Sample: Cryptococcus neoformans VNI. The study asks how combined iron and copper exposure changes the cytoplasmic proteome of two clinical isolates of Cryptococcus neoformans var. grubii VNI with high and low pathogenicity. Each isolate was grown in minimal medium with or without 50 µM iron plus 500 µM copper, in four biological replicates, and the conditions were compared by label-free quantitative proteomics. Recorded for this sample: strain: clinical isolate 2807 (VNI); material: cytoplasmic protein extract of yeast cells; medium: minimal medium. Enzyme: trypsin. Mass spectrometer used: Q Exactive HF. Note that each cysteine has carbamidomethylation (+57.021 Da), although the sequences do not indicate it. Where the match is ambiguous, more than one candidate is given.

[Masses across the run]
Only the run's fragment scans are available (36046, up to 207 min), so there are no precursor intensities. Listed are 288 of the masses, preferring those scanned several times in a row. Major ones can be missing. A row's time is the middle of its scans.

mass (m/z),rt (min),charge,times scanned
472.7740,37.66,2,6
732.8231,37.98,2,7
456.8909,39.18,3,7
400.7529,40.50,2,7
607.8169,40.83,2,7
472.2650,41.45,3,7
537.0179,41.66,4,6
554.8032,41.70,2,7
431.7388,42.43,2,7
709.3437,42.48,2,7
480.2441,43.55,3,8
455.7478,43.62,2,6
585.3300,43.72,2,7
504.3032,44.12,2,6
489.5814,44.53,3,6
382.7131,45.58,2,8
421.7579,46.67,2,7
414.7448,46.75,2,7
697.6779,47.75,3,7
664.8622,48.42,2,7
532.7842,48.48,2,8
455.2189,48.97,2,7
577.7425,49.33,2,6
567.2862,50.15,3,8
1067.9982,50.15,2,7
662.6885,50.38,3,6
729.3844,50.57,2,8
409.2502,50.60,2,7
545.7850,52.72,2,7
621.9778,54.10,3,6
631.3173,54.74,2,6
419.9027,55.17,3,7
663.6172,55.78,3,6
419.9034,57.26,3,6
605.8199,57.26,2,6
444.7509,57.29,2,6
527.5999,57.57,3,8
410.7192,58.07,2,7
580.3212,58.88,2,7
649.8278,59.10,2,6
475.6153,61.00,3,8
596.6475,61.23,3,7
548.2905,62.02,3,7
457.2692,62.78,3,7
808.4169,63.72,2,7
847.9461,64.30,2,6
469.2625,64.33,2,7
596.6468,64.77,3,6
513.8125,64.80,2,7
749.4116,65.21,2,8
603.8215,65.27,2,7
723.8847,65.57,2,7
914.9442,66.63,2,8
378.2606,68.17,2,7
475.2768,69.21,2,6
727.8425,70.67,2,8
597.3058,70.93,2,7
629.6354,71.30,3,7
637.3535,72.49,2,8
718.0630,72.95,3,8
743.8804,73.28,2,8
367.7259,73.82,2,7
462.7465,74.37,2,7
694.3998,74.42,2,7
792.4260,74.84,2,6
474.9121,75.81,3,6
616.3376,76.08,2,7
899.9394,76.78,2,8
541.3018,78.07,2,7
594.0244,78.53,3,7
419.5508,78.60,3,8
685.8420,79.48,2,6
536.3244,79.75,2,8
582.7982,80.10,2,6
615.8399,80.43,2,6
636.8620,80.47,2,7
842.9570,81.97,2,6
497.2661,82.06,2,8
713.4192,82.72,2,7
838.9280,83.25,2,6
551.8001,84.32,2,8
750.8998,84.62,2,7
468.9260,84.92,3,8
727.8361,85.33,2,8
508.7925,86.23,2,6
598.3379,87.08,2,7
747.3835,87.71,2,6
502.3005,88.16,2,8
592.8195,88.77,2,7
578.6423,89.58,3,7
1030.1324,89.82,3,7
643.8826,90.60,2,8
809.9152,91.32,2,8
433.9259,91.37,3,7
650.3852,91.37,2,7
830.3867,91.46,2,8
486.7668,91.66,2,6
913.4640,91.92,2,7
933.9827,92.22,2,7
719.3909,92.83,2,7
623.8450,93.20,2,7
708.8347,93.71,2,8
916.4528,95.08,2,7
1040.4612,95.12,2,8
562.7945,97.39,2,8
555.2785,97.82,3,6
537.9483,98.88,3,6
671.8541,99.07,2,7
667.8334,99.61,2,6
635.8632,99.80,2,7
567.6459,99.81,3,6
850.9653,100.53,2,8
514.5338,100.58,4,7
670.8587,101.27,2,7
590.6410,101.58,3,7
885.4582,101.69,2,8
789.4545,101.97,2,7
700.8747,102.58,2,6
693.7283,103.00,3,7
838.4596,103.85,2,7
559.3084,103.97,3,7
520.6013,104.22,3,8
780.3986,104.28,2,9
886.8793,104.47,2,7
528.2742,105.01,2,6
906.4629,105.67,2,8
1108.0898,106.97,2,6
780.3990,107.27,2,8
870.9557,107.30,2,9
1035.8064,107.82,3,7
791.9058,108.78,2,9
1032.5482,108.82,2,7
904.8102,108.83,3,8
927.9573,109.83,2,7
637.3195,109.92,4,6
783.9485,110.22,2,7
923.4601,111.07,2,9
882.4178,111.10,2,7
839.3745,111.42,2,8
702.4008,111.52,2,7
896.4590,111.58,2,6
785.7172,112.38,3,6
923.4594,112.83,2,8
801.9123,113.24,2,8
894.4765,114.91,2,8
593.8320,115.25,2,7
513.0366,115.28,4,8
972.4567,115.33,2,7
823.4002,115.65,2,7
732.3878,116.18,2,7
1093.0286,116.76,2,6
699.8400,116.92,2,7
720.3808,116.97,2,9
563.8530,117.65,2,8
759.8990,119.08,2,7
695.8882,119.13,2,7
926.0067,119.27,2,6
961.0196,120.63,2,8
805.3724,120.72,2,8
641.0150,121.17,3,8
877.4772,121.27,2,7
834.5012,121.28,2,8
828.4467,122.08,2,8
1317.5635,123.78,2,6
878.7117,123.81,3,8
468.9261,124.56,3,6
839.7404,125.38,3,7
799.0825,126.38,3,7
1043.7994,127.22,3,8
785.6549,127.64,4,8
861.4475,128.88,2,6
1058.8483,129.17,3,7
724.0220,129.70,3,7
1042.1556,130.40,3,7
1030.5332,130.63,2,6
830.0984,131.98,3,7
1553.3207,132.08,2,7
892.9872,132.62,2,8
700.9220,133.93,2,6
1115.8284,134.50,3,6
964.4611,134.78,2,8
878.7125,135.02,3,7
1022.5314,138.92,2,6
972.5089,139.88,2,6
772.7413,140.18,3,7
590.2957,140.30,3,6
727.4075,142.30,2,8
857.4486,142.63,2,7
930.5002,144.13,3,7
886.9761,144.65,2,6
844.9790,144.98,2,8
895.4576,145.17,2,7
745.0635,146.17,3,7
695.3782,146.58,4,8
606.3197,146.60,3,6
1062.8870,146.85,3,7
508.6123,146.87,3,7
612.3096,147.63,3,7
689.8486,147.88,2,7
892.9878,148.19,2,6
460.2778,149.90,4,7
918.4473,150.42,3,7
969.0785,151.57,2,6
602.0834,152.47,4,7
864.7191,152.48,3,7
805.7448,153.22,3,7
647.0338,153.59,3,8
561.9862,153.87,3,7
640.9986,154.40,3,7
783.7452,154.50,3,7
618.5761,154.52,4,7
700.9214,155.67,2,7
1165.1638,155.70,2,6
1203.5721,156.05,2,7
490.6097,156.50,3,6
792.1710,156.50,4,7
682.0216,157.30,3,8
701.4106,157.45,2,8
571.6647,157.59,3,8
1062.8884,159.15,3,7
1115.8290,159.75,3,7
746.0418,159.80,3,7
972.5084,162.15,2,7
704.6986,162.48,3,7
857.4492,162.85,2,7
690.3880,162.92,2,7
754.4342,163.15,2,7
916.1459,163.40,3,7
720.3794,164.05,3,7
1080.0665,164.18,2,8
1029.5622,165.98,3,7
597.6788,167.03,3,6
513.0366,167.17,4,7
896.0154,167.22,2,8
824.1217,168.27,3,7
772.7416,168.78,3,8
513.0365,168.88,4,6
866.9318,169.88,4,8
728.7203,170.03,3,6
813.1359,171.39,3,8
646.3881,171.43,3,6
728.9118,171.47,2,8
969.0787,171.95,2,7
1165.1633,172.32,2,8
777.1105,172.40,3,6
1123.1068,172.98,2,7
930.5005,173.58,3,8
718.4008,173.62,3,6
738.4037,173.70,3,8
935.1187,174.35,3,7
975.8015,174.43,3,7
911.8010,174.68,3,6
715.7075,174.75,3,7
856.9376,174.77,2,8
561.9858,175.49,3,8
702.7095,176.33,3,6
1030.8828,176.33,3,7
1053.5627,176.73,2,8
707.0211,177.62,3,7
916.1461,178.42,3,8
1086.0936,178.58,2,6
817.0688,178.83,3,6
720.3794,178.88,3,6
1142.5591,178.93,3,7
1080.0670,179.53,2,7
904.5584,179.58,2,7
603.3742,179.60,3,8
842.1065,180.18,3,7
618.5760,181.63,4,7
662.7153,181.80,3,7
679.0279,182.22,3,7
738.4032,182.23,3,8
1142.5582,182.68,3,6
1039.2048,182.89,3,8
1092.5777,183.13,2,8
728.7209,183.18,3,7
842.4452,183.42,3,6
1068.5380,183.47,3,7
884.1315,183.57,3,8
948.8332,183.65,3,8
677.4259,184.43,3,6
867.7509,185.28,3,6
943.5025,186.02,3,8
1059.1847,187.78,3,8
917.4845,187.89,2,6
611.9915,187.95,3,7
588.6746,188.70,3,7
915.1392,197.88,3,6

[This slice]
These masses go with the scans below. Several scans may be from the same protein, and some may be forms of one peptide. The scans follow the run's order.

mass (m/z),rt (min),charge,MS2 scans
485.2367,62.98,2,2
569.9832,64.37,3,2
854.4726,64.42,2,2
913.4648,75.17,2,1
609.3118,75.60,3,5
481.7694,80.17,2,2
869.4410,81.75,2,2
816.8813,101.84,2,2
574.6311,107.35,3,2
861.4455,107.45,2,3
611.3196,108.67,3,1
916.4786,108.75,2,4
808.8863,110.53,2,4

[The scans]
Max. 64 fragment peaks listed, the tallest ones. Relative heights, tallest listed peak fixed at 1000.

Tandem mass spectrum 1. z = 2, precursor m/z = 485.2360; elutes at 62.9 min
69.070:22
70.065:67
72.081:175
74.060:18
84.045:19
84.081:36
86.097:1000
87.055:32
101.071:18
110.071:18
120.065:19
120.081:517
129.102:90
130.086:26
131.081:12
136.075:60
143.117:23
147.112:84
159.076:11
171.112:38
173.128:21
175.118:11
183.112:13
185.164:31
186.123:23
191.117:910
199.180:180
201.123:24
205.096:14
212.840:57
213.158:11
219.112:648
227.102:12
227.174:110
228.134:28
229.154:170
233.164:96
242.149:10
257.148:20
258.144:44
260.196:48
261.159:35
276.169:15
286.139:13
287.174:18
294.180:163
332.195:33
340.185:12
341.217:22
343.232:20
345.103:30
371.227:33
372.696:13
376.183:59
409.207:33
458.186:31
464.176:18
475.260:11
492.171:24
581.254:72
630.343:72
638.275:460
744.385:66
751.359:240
Annotation:
y1 +K	147.112
y2 +F	294.180
y3 +D	409.207
y5 +GD	581.254
y6 +G	638.275
y7 +I	751.359
y7^2	376.183
b2 +AF	219.112
b3 +I	332.195
y1-H2O	129.102
y1-NH3	130.086
y2-H2O	276.169
a2	191.117
int(IG-CO)	143.117
int(IG)	171.112
int(IGG)	228.134
int(FI-CO)	233.164
int(FI)	261.159
int(GGDD)	345.103
immonium K-NH3	84.081
immonium L/I	86.097
immonium F	120.081
Rank 1: AFIGGDDFK (prob. 99%)

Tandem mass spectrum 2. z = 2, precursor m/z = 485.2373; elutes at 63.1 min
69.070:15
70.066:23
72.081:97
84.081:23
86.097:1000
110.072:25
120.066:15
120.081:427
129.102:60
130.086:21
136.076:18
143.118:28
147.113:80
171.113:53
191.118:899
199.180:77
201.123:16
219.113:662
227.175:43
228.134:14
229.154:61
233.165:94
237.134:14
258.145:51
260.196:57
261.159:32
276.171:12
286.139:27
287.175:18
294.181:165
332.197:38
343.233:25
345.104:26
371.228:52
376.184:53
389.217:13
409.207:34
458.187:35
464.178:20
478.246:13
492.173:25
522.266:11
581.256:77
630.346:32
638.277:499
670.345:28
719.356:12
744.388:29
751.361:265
Same precursor as scan 1 and at about the same time. Shared peaks include scan 1's b3, y1, y2, y3, y5, y6, y7 and y7^2.
Annotation:
y1 +K	147.113
y2 +F	294.181
y3 +D	409.207
y5 +GD	581.256
y6 +G	638.277
y7 +I	751.361
y7^2	376.184
b2 +AF	219.113
b3 +I	332.197
b4 +G	389.217
y1-H2O	129.102
y1-NH3	130.086
y2-H2O	276.171
a2	191.118
int(IG-CO)	143.118
int(IG)	171.113
int(IGG)	228.134
int(FI-CO)	233.165
int(FI)	261.159
int(GGDD)	345.104
immonium K-NH3	84.081
immonium L/I	86.097
immonium F	120.081
Rank 1: AFIGGDDFK (prob. 99%)

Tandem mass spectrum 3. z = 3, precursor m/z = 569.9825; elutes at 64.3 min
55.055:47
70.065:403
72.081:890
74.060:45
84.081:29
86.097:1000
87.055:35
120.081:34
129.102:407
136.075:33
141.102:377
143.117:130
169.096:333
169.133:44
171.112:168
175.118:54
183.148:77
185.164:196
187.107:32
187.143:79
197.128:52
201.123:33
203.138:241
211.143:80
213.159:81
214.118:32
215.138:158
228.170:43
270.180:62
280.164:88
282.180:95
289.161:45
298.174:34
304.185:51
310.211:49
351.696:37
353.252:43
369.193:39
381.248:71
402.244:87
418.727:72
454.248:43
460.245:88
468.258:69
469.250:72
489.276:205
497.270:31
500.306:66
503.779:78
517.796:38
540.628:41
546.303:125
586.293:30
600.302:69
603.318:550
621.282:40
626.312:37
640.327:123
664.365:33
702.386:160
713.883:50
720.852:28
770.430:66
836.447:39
Annotation:
y1 +R	175.118
y2 +N	289.161
y3 +L	402.244
y4 +S	489.276
y5 +N	603.318
y6 +V	702.386
y6^2	351.696
y11^2	600.302
y13^2 +VK	713.883
y14^2 +L	770.430
y15^3 +P	546.303
b2 +AP	169.096
b3 +L	282.180
b4 +V	381.248
b9^2	454.248
b10^2 +V	503.779
y5-NH3	586.293
a2	141.102
a4	353.252
int(PL-CO)	183.148
int(LV-CO)	185.164
int(SL)	201.123
int(PL)	211.143
int(LV)	213.159
int(VN)	214.118
int(VK)	228.170
int(PLV)	310.211
immonium P	70.065
immonium V	72.081
immonium K-NH3	84.081
immonium L/I	86.097
immonium N	87.055
Rank 1: APLVKPGEDVVNSLNR (prob. 99%)

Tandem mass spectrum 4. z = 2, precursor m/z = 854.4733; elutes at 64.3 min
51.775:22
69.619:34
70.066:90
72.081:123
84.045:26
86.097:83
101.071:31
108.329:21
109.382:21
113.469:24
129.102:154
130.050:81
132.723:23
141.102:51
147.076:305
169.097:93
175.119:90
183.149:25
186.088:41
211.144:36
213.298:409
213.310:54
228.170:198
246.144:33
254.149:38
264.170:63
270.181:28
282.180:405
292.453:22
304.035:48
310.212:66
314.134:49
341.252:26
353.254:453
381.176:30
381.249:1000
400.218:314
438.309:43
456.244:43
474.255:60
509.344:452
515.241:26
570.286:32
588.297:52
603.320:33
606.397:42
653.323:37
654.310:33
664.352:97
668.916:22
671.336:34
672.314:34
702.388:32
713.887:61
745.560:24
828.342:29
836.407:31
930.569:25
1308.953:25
Same neutral mass as scan 3, at another charge and at about the same time. Recurring here: that scan's b2, b3, b4, y1, y5, y6 and y13^2.
Annotation:
y1 +R	175.119
y5	603.320
y6 +V	702.388
y12^2	664.352
y13^2 +V	713.887
b2 +AP	169.097
b3 +L	282.180
b4 +V	381.249
b5 +K	509.344
b6 +P	606.397
b3-H2O	264.170
a2	141.102
a4	353.254
int(PL-CO)	183.149
int(PL)	211.144
int(VK)	228.170
int(PLV)	310.212
int(LVK)	341.252
int(VVNS)	400.218
int(PLVK)	438.309
immonium P	70.066
immonium V	72.081
immonium E-H2O	84.045
immonium L/I	86.097
Rank 1: APLVKPGEDVVNSLNR (prob. 99%)

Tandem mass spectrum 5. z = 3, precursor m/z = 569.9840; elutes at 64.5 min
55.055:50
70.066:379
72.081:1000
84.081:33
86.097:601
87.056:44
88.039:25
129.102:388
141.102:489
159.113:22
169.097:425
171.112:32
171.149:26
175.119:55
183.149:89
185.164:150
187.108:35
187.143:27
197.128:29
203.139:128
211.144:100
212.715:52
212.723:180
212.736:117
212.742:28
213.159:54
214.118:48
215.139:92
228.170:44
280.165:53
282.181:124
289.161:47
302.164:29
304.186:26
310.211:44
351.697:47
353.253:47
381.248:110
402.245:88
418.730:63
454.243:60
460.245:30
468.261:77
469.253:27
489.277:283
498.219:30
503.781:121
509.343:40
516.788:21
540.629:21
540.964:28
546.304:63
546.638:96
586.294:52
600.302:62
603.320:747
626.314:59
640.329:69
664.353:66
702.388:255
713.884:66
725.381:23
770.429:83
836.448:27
The same neutral mass as scan 4, at another charge and at about the same time. The peaks in common include that scan's b3, b4, b5, y1, y5, y6, y12^2 and y13^2.
Annotation:
y1 +R	175.119
y2 +N	289.161
y3 +L	402.245
y4 +S	489.277
y5 +N	603.320
y5^2	302.164
y6 +V	702.388
y6^2	351.697
y11^2	600.302
y12^2 +K	664.353
y13^2 +V	713.884
y14^2 +L	770.429
y15^3 +P	546.304
b2 +AP	169.097
b3 +L	282.181
b4 +V	381.248
b5 +K	509.343
b9^2	454.243
b10^2 +V	503.781
y5-NH3	586.294
a2	141.102
a4	353.253
int(PL-CO)	183.149
int(LV-CO)	185.164
int(PL)	211.144
int(LV)	213.159
int(VN)	214.118
int(VK)	228.170
int(PLV)	310.211
int(PGEDV)	498.219
immonium P	70.066
immonium V	72.081
immonium K-NH3	84.081
immonium L/I	86.097
immonium N	87.056
immonium D	88.039
y15^3 13C	546.638
Rank 1: APLVKPGEDVVNSLNR (prob. 99%)

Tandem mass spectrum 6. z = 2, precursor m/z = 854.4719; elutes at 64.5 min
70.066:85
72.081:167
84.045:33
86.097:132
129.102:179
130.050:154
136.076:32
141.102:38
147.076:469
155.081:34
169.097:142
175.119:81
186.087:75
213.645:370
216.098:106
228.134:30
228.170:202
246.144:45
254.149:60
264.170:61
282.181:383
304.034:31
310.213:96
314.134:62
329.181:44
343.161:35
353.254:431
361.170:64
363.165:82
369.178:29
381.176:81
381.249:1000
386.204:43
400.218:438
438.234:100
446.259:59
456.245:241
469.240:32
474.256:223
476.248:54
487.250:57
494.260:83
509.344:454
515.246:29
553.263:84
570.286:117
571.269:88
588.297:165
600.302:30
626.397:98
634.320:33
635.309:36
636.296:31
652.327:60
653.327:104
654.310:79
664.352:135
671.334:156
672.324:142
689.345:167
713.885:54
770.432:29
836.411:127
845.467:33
The same neutral mass as scan 5, in a different charge state and at about the same time. The peaks in common include that scan's b3, b4, b5, y1, y11^2, y12^2, y13^2 and y14^2.
Annotation:
y1 +R	175.119
y11^2	600.302
y12^2 +K	664.352
y13^2 +V	713.885
y14^2 +L	770.432
b2 +AP	169.097
b3 +L	282.181
b4 +V	381.249
b5 +K	509.344
b3-H2O	264.170
a2	141.102
a4	353.254
parent-H2O^2	845.467
int(PLV)	310.213
int(VVNS)	400.218
immonium P	70.066
immonium V	72.081
immonium E-H2O	84.045
immonium L/I	86.097
Rank 1: APLVKPGEDVVNSLNR (prob. 90%)

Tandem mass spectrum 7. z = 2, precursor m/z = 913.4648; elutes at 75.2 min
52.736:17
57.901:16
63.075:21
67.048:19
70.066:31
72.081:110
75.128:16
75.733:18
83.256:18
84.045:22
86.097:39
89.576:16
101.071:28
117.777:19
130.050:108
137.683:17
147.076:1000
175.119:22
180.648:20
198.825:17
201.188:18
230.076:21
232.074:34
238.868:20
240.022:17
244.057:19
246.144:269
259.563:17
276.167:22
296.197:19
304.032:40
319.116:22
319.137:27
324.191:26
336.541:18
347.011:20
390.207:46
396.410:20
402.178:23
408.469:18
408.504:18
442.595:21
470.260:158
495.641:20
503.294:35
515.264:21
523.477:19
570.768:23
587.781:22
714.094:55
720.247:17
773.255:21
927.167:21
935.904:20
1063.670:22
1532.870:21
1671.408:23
Annotation:
y1 +R	175.119
y2 +T	276.167
y3 +N	390.207
y4 +L	503.294
b2 +AC	232.074
b4 +LG	402.178
b5 +L	515.264
immonium E-H2O	84.045
immonium L/I	86.097
Rank 1: ACLGLEHSNDLLLNTR (prob. 90%)

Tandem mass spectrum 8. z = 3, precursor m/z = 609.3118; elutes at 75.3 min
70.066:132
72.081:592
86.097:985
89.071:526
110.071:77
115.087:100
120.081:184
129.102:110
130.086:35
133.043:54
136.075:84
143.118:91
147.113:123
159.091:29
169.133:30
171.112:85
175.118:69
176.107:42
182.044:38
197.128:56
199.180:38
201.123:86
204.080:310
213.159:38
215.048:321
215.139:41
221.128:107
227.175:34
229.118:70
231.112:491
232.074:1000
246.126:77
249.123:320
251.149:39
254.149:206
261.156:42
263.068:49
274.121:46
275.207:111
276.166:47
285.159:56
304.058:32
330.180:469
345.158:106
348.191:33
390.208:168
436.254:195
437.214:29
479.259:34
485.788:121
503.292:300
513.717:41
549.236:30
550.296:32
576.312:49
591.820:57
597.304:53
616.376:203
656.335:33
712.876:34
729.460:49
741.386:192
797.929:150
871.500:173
The same neutral mass as scan 7, in a different charge state and at about the same time. Shared peaks include scan 7's b2, y1, y2, y3 and y4.
Annotation:
y1 +R	175.118
y2 +T	276.166
y3 +N	390.208
y4 +L	503.292
y5 +L	616.376
y6 +L	729.460
y11^2	656.335
y12^2 +L	712.876
y13^2 +G	741.386
y14^2 +L	797.929
b2 +AC	232.074
b3 +L	345.158
b10^2	549.236
a2	204.080
int(GLEH)	437.214
immonium L/I	86.097
immonium H	110.071
immonium C(cam)	133.043
Rank 1: ACLGLEHSNDLLLNTR (prob. 99%)

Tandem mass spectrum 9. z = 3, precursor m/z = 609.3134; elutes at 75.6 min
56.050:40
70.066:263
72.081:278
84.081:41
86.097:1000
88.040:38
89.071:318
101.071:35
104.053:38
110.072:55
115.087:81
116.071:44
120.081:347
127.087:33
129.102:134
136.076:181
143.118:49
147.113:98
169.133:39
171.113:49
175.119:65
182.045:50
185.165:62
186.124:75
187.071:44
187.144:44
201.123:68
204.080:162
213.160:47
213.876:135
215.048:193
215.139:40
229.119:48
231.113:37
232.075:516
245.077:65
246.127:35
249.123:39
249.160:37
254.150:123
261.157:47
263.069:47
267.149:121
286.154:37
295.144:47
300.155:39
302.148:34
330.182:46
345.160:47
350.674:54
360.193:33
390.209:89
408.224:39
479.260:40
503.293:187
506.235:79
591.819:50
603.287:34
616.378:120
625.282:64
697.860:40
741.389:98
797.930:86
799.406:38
The same neutral mass as scan 7, in a different charge state and at about the same time. Shared peaks include that scan's b2, y1, y3 and y4.
Annotation:
y1 +R	175.119
y3 +NT	390.209
y4 +L	503.293
y5 +L	616.378
y10^2	591.819
y13^2 +GLE	741.389
y14^2 +L	797.930
b2 +AC	232.075
b3 +L	345.160
a2	204.080
int(GLE)	300.155
immonium L/I	86.097
immonium D	88.040
immonium H	110.072
Rank 1: ACLGLEHSNDLLLNTR (prob. 90%)

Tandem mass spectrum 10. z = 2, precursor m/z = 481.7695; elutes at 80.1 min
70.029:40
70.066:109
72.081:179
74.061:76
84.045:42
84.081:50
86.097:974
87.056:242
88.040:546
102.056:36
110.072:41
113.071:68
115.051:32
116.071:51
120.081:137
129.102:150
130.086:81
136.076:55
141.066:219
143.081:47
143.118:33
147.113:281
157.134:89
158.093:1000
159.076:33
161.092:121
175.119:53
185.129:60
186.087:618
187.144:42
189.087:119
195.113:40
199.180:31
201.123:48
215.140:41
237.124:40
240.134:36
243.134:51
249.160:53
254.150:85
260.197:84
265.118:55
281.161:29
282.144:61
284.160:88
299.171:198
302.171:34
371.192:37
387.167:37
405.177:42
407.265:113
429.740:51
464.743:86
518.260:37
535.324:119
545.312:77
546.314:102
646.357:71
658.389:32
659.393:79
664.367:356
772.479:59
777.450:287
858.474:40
Annotation:
y1 +K	147.113
y2 +L	260.197
y3 +F	407.265
y4 +Q	535.324
y5 +E	664.367
y6 +L	777.450
b2 +NA	186.087
b3 +L	299.171
y1-H2O	129.102
y1-NH3	130.086
y5-H2O	646.357
b3-H2O	281.161
b3-NH3	282.144
a1	87.056
a2	158.093
int(AL-CO)	157.134
int(AL)	185.129
int(LE-CO)	215.140
int(LE)	243.134
int(LEQ)	371.192
int(EQF-H2O)	387.167
int(EQF)	405.177
int(LEQF)	518.260
immonium E-H2O	84.045
immonium K-NH3	84.081
immonium L/I	86.097
immonium E	102.056
immonium F	120.081
Rank 1: NALEQFLK (prob. 99%)

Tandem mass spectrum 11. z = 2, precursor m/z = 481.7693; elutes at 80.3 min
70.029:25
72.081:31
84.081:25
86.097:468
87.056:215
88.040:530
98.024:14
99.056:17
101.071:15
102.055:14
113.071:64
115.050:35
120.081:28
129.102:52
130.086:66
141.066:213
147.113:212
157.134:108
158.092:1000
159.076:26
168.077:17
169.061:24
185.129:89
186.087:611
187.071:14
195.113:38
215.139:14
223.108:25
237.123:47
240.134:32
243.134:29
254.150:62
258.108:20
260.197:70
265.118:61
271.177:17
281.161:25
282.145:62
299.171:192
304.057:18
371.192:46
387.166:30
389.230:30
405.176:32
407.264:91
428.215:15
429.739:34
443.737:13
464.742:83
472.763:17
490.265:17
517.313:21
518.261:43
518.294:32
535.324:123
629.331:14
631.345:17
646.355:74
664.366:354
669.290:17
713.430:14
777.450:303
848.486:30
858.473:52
Same precursor as scan 10 and at about the same time. Shared peaks include scan 10's b2, b3, y1, y2, y3, y4, y5 and y6.
Annotation:
y1 +K	147.113
y2 +L	260.197
y3 +F	407.264
y4 +Q	535.324
y5 +E	664.366
y6 +L	777.450
y6^2	389.230
y7 +A	848.486
b2 +NA	186.087
b3 +L	299.171
b4 +E	428.215
y1-H2O	129.102
y1-NH3	130.086
y4-H2O	517.313
y4-NH3	518.294
y5-H2O	646.355
b2-H2O	168.077
b2-NH3	169.061
b3-H2O	281.161
b3-NH3	282.145
a1	87.056
a2	158.092
a3	271.177
parent-H2O^2	472.763
int(AL-CO)	157.134
int(AL)	185.129
int(LE-CO)	215.139
int(LE)	243.134
int(EQ)	258.108
int(LEQ)	371.192
int(EQF-H2O)	387.166
int(EQF)	405.176
int(LEQF)	518.261
immonium K-NH3	84.081
immonium L/I	86.097
immonium Q	101.071
immonium E	102.055
immonium F	120.081
Rank 1: NALEQFLK (prob. 99%)

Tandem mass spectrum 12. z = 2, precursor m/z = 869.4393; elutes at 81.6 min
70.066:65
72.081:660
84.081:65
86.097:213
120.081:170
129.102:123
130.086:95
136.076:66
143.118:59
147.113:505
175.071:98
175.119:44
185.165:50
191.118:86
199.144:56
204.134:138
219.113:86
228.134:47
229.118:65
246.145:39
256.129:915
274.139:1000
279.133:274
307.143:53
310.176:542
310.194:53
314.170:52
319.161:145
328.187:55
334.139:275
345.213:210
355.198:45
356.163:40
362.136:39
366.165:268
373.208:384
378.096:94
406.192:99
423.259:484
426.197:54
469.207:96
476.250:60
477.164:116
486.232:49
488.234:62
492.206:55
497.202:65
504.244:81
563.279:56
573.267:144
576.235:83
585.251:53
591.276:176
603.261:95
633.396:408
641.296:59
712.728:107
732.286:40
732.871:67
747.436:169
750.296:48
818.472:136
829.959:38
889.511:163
Annotation:
y1 +K	147.113
y2 +Y	310.176
y3 +L	423.259
y5 +PI	633.396
y6 +N	747.436
y7 +A	818.472
y8 +A	889.511
y13^2	732.871
b2 +SS	175.071
b3 +V	274.139
b4 +V	373.208
b5 +D	488.234
b6 +D	603.261
b7 +M[Oxidation]	750.296
y1-H2O	129.102
y1-NH3	130.086
b3-H2O	256.129
b4-H2O	355.198
b6-H2O	585.251
b7-H2O	732.286
a3	246.145
a4	345.213
int(VV)	199.144
int(VVD)	314.170
int(DM[Oxidation]V)	362.136
int(DDM[Oxidation])	378.096
int(VDDM[Oxidation])	477.164
immonium P	70.066
immonium V	72.081
immonium K-NH3	84.081
immonium L/I	86.097
immonium Y	136.076
Rank 1: SSVVDDM[Oxidation]VAANPILYK (prob. 99%)

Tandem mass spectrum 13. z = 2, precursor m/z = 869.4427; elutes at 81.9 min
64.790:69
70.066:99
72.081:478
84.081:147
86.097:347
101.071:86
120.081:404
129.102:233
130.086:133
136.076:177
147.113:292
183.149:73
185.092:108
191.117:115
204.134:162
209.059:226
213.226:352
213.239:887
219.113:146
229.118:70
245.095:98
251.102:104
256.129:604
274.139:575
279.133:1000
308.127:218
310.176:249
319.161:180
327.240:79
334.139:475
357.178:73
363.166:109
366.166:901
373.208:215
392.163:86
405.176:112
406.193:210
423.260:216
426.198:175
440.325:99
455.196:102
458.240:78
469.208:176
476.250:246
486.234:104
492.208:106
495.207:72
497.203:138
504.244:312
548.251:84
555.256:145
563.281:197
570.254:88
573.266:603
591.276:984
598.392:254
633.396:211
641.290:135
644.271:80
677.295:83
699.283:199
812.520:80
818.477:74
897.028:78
Same precursor as scan 12 and at about the same time. The peaks in common include scan 12's b3, b4, y1, y2, y3, y5 and y7.
Annotation:
y1 +K	147.113
y2 +Y	310.176
y3 +L	423.260
y5 +PI	633.396
y7 +AN	818.477
b3 +SSV	274.139
b4 +V	373.208
y1-H2O	129.102
y1-NH3	130.086
b3-H2O	256.129
immonium P	70.066
immonium V	72.081
immonium K-NH3	84.081
immonium L/I	86.097
immonium Y	136.076
Rank 1: SSVVDDM[Oxidation]VAANPILYK (prob. 90%)

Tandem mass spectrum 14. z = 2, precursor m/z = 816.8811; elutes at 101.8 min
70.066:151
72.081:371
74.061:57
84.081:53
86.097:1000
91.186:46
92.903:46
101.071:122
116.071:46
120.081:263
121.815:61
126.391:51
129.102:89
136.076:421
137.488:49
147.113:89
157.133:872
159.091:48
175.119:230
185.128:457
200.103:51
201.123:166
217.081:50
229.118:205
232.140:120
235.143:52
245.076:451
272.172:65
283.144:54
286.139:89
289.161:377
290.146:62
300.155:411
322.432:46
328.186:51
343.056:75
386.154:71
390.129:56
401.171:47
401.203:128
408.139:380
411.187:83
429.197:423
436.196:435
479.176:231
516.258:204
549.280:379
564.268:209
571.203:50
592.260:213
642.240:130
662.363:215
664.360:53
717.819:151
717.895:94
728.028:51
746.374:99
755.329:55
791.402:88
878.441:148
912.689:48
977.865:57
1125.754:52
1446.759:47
Annotation:
y1 +R	175.119
y2 +G	232.140
y3 +G	289.161
y4 +M[Oxidation]	436.196
y5 +L	549.280
y6 +L	662.363
y7 +E	791.402
y8 +S	878.441
b2 +AI	185.128
b3 +D	300.155
b4 +E	429.197
b5 +Y	592.260
b6 +Y	755.329
b4-H2O	411.187
a2	157.133
a4	401.203
a5	564.268
int(ID-CO)	201.123
int(SE)	217.081
int(ID)	229.118
int(DE)	245.076
int(DEY-H2O)	390.129
int(DEY)	408.139
int(DEYY)	571.203
immonium L/I	86.097
immonium Y	136.076
Rank 1: AIDEYYSELLM[Oxidation]GGR (prob. 99%)

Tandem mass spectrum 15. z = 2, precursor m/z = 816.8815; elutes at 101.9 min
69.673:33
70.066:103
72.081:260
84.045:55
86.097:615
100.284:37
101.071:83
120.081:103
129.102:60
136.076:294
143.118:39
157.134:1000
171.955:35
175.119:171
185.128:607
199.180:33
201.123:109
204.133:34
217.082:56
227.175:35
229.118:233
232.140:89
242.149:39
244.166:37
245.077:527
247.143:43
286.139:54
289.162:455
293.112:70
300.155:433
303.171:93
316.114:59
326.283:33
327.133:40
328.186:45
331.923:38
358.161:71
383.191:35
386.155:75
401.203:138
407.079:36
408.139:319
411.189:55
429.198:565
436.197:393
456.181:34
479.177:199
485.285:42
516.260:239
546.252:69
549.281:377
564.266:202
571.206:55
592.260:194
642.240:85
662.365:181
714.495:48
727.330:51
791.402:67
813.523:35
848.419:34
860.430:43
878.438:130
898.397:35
The same precursor as scan 14 and at about the same time. Shared peaks include scan 14's y1, y2, y3, y4, y5, y6, y7 and y8.
Annotation:
y1 +R	175.119
y2 +G	232.140
y3 +G	289.162
y4 +M[Oxidation]	436.197
y5 +L	549.281
y6 +L	662.365
y7 +E	791.402
y8 +S	878.438
b2 +AI	185.128
b3 +D	300.155
b4 +E	429.198
b5 +Y	592.260
y5-CH4SO	485.285
y8-H2O	860.430
b4-H2O	411.189
a2	157.134
a4	401.203
a5	564.266
int(LL-CO)	199.180
int(ID-CO)	201.123
int(SE)	217.082
int(LL)	227.175
int(ID)	229.118
int(DE)	245.077
int(EY)	293.112
int(YY)	327.133
int(IDE)	358.161
int(DEY)	408.139
int(DEYY)	571.206
immonium E-H2O	84.045
immonium L/I	86.097
immonium Y	136.076
Rank 1: AIDEYYSELLM[Oxidation]GGR (prob. 99%)

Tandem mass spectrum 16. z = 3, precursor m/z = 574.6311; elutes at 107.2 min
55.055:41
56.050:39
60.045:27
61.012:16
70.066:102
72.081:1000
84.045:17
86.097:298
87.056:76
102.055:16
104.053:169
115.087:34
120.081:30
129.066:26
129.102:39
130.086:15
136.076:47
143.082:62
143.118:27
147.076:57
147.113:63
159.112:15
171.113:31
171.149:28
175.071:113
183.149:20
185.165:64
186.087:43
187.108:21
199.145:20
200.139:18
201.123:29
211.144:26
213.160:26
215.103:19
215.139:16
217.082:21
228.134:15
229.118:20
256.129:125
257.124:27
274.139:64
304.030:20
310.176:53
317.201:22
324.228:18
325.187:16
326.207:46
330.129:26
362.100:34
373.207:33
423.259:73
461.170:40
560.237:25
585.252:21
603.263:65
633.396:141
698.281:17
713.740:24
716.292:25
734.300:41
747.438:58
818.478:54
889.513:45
Compared with scan 12, the neutral mass is about 15.99 Da lighter. Recurring here: scan 12's b6, y1, y2, y3, y5, y6, y7 and y8. Moved by the same mass: that scan's b7 to 734.300.
Annotation:
y1 +K	147.113
y2 +Y	310.176
y3 +L	423.259
y5 +PI	633.396
y5^2	317.201
y6 +N	747.438
y7 +A	818.478
y8 +A	889.513
b2 +SS	175.071
b3 +V	274.139
b4 +V	373.207
b6 +DD	603.263
b7 +M	734.300
y1-H2O	129.102
y1-NH3	130.086
b3-H2O	256.129
b6-H2O	585.252
b7-H2O	716.292
a1	60.045
a2	147.076
int(AA-CO)	115.087
int(AA)	143.082
int(VA-CO)	143.118
int(SV-CO)	159.112
int(VA)	171.113
int(VV-CO)	171.149
int(PI-CO)	183.149
int(AN)	186.087
int(SV)	187.108
int(VV)	199.145
int(PI)	211.144
int(VD)	215.103
int(AAN)	257.124
int(PIL)	324.228
int(NPI)	325.187
int(VDD)	330.129
int(DDM)	362.100
int(VDDM)	461.170
immonium P	70.066
immonium V	72.081
immonium L/I	86.097
immonium N	87.056
immonium M	104.053
immonium Y	136.076
Rank 1: SSVVDDMVAANPILYK (prob. 99%)

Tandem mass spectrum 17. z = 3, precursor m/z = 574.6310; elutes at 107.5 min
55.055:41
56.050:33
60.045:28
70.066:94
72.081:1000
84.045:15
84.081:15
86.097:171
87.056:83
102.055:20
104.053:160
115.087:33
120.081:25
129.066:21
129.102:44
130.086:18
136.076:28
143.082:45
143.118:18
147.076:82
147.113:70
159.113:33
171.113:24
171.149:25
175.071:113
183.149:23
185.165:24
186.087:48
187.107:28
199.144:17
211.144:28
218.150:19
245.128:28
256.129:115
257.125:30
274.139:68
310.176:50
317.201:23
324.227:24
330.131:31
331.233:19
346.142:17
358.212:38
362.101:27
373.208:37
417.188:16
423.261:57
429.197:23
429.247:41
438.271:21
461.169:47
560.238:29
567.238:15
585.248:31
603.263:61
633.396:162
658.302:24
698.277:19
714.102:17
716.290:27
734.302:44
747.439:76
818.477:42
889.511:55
The same precursor as scan 16 and at about the same time. The peaks in common include that scan's y1, y2, y3, y5, y5^2, y6, y7 and y8.
Annotation:
y1 +K	147.113
y2 +Y	310.176
y3 +L	423.261
y5 +PI	633.396
y5^2	317.201
y6 +N	747.439
y7 +A	818.477
y8 +A	889.511
b2 +SS	175.071
b3 +V	274.139
b4 +V	373.208
b6 +DD	603.263
b7 +M	734.302
y1-H2O	129.102
y1-NH3	130.086
b3-H2O	256.129
b6-H2O	585.248
b7-H2O	716.290
a1	60.045
a2	147.076
int(AA-CO)	115.087
int(AA)	143.082
int(VA-CO)	143.118
int(SV-CO)	159.113
int(VA)	171.113
int(VV-CO)	171.149
int(PI-CO)	183.149
int(AN)	186.087
int(SV)	187.107
int(VV)	199.144
int(PI)	211.144
int(AAN)	257.125
int(PIL)	324.227
int(VDD)	330.131
int(DMV)	346.142
int(DDM)	362.101
int(VVDD)	429.197
int(NPIL)	438.271
int(VDDM)	461.169
immonium P	70.066
immonium V	72.081
immonium K-NH3	84.081
immonium L/I	86.097
immonium N	87.056
immonium M	104.053
immonium Y	136.076
Rank 1: SSVVDDMVAANPILYK (prob. 99%)

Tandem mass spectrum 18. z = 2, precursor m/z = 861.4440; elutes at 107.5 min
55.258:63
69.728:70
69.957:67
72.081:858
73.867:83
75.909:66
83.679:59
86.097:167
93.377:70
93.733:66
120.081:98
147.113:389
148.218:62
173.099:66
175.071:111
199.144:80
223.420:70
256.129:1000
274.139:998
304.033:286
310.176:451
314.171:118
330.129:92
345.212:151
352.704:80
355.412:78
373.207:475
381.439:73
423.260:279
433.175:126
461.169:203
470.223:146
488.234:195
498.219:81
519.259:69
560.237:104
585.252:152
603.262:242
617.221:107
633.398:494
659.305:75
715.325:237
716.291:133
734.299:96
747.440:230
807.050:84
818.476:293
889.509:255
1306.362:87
Same neutral mass as scan 16, at another charge and at about the same time. Shared peaks include that scan's b7, y1, y2, y3, y5, y6, y7 and y8.
Annotation:
y1 +K	147.113
y2 +Y	310.176
y3 +L	423.260
y5 +PI	633.398
y6 +N	747.440
y7 +A	818.476
y8 +A	889.509
b2 +SS	175.071
b3 +V	274.139
b4 +V	373.207
b5 +D	488.234
b6 +D	603.262
b7 +M	734.299
b3-H2O	256.129
b5-H2O	470.223
b6-H2O	585.252
b7-H2O	716.291
a4	345.212
int(VV)	199.144
int(VVD)	314.171
int(VDD)	330.129
int(VDDM)	461.169
immonium V	72.081
immonium L/I	86.097
Rank 1: SSVVDDMVAANPILYK (prob. 99%)

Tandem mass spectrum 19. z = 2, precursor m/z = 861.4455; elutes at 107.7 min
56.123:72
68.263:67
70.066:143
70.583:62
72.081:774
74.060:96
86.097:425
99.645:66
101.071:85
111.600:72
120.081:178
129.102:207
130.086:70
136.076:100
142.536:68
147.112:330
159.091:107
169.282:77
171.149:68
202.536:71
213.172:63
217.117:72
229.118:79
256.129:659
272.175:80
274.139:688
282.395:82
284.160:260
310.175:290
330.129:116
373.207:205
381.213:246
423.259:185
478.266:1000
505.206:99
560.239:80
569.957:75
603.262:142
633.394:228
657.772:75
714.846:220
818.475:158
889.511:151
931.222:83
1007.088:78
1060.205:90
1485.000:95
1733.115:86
The same precursor as scan 18 and at about the same time. The peaks in common include scan 18's b4, b6, y1, y2, y3, y5, y7 and y8.
Annotation:
y1 +K	147.112
y2 +Y	310.175
y3 +L	423.259
y5 +PI	633.394
y7 +AN	818.475
y8 +A	889.511
b3 +SSV	274.139
b4 +V	373.207
b6 +DD	603.262
y1-H2O	129.102
y1-NH3	130.086
b3-H2O	256.129
int(VDD)	330.129
immonium P	70.066
immonium V	72.081
immonium L/I	86.097
immonium Y	136.076
Rank 1: SSVVDDMVAANPILYK (prob. 99%)

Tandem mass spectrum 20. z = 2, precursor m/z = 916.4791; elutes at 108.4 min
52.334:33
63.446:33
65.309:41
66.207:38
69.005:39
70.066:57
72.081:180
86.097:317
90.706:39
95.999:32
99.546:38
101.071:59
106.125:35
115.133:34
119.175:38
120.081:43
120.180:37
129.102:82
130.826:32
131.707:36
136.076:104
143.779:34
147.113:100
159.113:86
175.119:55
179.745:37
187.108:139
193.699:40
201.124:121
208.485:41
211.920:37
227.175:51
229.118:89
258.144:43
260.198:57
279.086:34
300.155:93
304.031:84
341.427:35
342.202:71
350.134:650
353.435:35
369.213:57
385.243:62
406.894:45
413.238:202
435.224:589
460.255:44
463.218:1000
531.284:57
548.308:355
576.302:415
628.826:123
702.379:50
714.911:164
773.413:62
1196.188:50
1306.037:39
Annotation:
y1 +K	147.113
y2 +L	260.198
y12^2	628.826
b3 +YAD	350.134
b4 +I	463.218
b5 +I	576.302
y1-H2O	129.102
a4	435.224
a5	548.308
int(DI-CO)	201.124
int(II)	227.175
int(DI)	229.118
int(ADI)	300.155
int(DII)	342.202
int(ADII)	413.238
immonium P	70.066
immonium V	72.081
immonium L/I	86.097
immonium Y	136.076
Rank 1: YADIIPGVNDTADNLLK (prob. 85%)

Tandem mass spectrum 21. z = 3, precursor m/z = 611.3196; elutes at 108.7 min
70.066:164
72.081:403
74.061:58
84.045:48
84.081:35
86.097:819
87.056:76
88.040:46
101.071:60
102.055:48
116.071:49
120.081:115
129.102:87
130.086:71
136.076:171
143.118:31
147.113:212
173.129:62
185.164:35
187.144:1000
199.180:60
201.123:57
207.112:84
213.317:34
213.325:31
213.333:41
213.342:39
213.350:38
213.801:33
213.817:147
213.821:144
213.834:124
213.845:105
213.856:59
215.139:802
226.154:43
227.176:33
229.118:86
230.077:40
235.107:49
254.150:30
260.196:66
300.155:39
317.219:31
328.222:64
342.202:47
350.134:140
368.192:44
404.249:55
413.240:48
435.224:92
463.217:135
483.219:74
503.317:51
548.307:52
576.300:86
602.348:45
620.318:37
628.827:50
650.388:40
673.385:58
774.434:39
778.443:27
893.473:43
Same neutral mass as scan 20, in a different charge state and at about the same time. Shared peaks include that scan's b3, b4, b5, y1, y2 and y12^2.
Annotation:
y1 +K	147.113
y1^2	74.061
y2 +L	260.196
y3^2 +L	187.144
y5 +DN	602.348
y6 +A	673.385
y7 +T	774.434
y12^2	628.827
b2 +YA	235.107
b3 +D	350.134
b4 +I	463.217
b5 +I	576.300
y1-H2O	129.102
y1-NH3	130.086
y12-NH3^2	620.318
a2	207.112
a4	435.224
a5	548.307
int(II-CO)	199.180
int(DI-CO)	201.123
int(II)	227.176
int(DI)	229.118
int(ND)	230.077
int(PGV)	254.150
int(ADI)	300.155
int(DII)	342.202
int(PGVN)	368.192
int(ADII)	413.240
int(PGVND)	483.219
immonium P	70.066
immonium V	72.081
immonium K-NH3	84.081
immonium L/I	86.097
immonium N	87.056
immonium D	88.040
immonium Y	136.076
Rank 1: YADIIPGVNDTADNLLK (prob. 99%)
Another precursor seems to contribute: TLIDQFVSGIK, charge 2, m/z 610.85; its peaks: b2 215.139, y3 317.219, b3 328.222, y4 404.249, y5 503.317, y6 650.388, y7 778.443, y8 893.473

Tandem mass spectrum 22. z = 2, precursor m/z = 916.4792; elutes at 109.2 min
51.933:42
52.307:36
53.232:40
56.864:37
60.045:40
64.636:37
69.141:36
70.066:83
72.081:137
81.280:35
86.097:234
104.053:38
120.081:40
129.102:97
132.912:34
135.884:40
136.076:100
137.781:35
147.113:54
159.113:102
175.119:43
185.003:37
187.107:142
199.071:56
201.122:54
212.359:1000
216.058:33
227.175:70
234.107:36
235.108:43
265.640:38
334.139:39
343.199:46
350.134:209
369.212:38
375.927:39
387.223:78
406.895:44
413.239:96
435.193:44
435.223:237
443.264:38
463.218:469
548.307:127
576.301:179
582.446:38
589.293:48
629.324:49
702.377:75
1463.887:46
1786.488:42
Same precursor as scan 20. The peaks in common include that scan's b3, b4, b5 and y1.
Annotation:
y1 +K	147.113
b2 +YA	235.108
b3 +D	350.134
b4 +I	463.218
b5 +I	576.301
y1-H2O	129.102
a4	435.223
a5	548.307
int(ADII)	413.239
immonium P	70.066
immonium V	72.081
immonium L/I	86.097
immonium Y	136.076
Rank 1: YADIIPGVNDTADNLLK (prob. 90%)

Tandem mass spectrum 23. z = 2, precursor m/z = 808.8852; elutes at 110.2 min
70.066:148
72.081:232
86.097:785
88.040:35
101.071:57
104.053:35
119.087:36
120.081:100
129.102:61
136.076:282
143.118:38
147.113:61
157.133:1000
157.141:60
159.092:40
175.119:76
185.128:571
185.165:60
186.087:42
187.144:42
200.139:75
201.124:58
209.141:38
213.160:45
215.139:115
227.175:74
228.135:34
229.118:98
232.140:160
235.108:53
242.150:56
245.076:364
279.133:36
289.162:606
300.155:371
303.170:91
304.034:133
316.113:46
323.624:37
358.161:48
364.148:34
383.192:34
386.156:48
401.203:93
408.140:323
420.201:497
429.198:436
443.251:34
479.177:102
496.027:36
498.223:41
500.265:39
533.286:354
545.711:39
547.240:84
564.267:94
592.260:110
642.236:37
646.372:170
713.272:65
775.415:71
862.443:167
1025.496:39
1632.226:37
Relative to scan 14, this peptide measures about 15.99 Da lighter. Recurring here: scan 14's b2, b3, b4, b5, y1, y2 and y3. Moved by the same mass: that scan's y4 to 420.201, y5 to 533.286, y6 to 646.372, y7 to 775.415, y8 to 862.443.
Annotation:
y1 +R	175.119
y2 +G	232.140
y3 +G	289.162
y4 +M	420.201
y5 +L	533.286
y6 +L	646.372
y7 +E	775.415
y8 +S	862.443
b2 +AI	185.128
b3 +D	300.155
b4 +E	429.198
b5 +Y	592.260
a2	157.133
a4	401.203
a5	564.267
int(ID-CO)	201.124
int(LL)	227.175
int(ID)	229.118
int(DE)	245.076
int(IDE)	358.161
int(DEY)	408.140
int(SELL)	443.251
immonium L/I	86.097
immonium D	88.040
immonium M	104.053
immonium Y	136.076
Rank 1: AIDEYYSELLMGGR (prob. 99%)

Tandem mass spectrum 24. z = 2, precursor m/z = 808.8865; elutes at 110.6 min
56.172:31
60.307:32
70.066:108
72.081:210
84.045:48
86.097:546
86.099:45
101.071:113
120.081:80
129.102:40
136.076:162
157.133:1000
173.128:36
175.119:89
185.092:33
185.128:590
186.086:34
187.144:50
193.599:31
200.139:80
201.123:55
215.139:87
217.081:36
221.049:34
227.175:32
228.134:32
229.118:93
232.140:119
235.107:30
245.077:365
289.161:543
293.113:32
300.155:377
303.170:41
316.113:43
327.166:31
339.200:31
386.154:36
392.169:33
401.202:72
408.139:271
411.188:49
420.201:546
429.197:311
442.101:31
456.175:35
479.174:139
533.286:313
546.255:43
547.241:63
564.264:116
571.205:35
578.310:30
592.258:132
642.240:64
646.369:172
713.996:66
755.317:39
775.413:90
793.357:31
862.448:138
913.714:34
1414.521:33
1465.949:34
The same precursor as scan 23 and at about the same time. Shared peaks include scan 23's y1, y2, y3, y4, y5, y6, y7 and y8.
Annotation:
y1 +R	175.119
y2 +G	232.140
y3 +G	289.161
y4 +M	420.201
y5 +L	533.286
y6 +L	646.369
y7 +E	775.413
y8 +S	862.448
b2 +AI	185.128
b3 +D	300.155
b4 +E	429.197
b5 +Y	592.258
b6 +Y	755.317
b4-H2O	411.188
a2	157.133
a4	401.202
a5	564.264
int(ID-CO)	201.123
int(SE)	217.081
int(LL)	227.175
int(ID)	229.118
int(DE)	245.077
int(EY)	293.113
int(DEY)	408.139
int(EYY)	456.175
int(DEYY)	571.205
immonium E-H2O	84.045
immonium L/I	86.097
immonium Y	136.076
Rank 1: AIDEYYSELLMGGR (prob. 99%)

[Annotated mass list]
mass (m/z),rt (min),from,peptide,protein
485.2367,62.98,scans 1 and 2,AFIGGDDFK,INO1
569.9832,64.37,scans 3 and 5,APLVKPGEDVVNSLNR,INO1
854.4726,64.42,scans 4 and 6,APLVKPGEDVVNSLNR,INO1
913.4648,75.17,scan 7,ACLGLEHSNDLLLNTR,INO1
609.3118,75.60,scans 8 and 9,ACLGLEHSNDLLLNTR,INO1
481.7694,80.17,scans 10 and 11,NALEQFLK,INO1
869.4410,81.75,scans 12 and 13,SSVVDDM[Oxidation]VAANPILYK,INO1
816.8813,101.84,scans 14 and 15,AIDEYYSELLM[Oxidation]GGR,INO1
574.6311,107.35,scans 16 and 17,SSVVDDMVAANPILYK,INO1
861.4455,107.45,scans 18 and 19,SSVVDDMVAANPILYK,INO1
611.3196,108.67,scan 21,YADIIPGVNDTADNLLK,INO1
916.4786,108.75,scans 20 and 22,YADIIPGVNDTADNLLK,INO1
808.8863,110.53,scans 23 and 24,AIDEYYSELLMGGR,INO1

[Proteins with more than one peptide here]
- Scans 1, 2, 3, 4, 5, 6, 7, 8, 9, 10, 11, 12, 13, 14, 15, 16, 17, 18, 19, 20, 21, 22, 23 and 24: 7 peptides of Inositol-3-phosphate synthase (INO1, J9VYL3). These scans cover residues 268-284, 332-340, 392-407, 444-457, 515-530 and 533-556 of its 558 residues.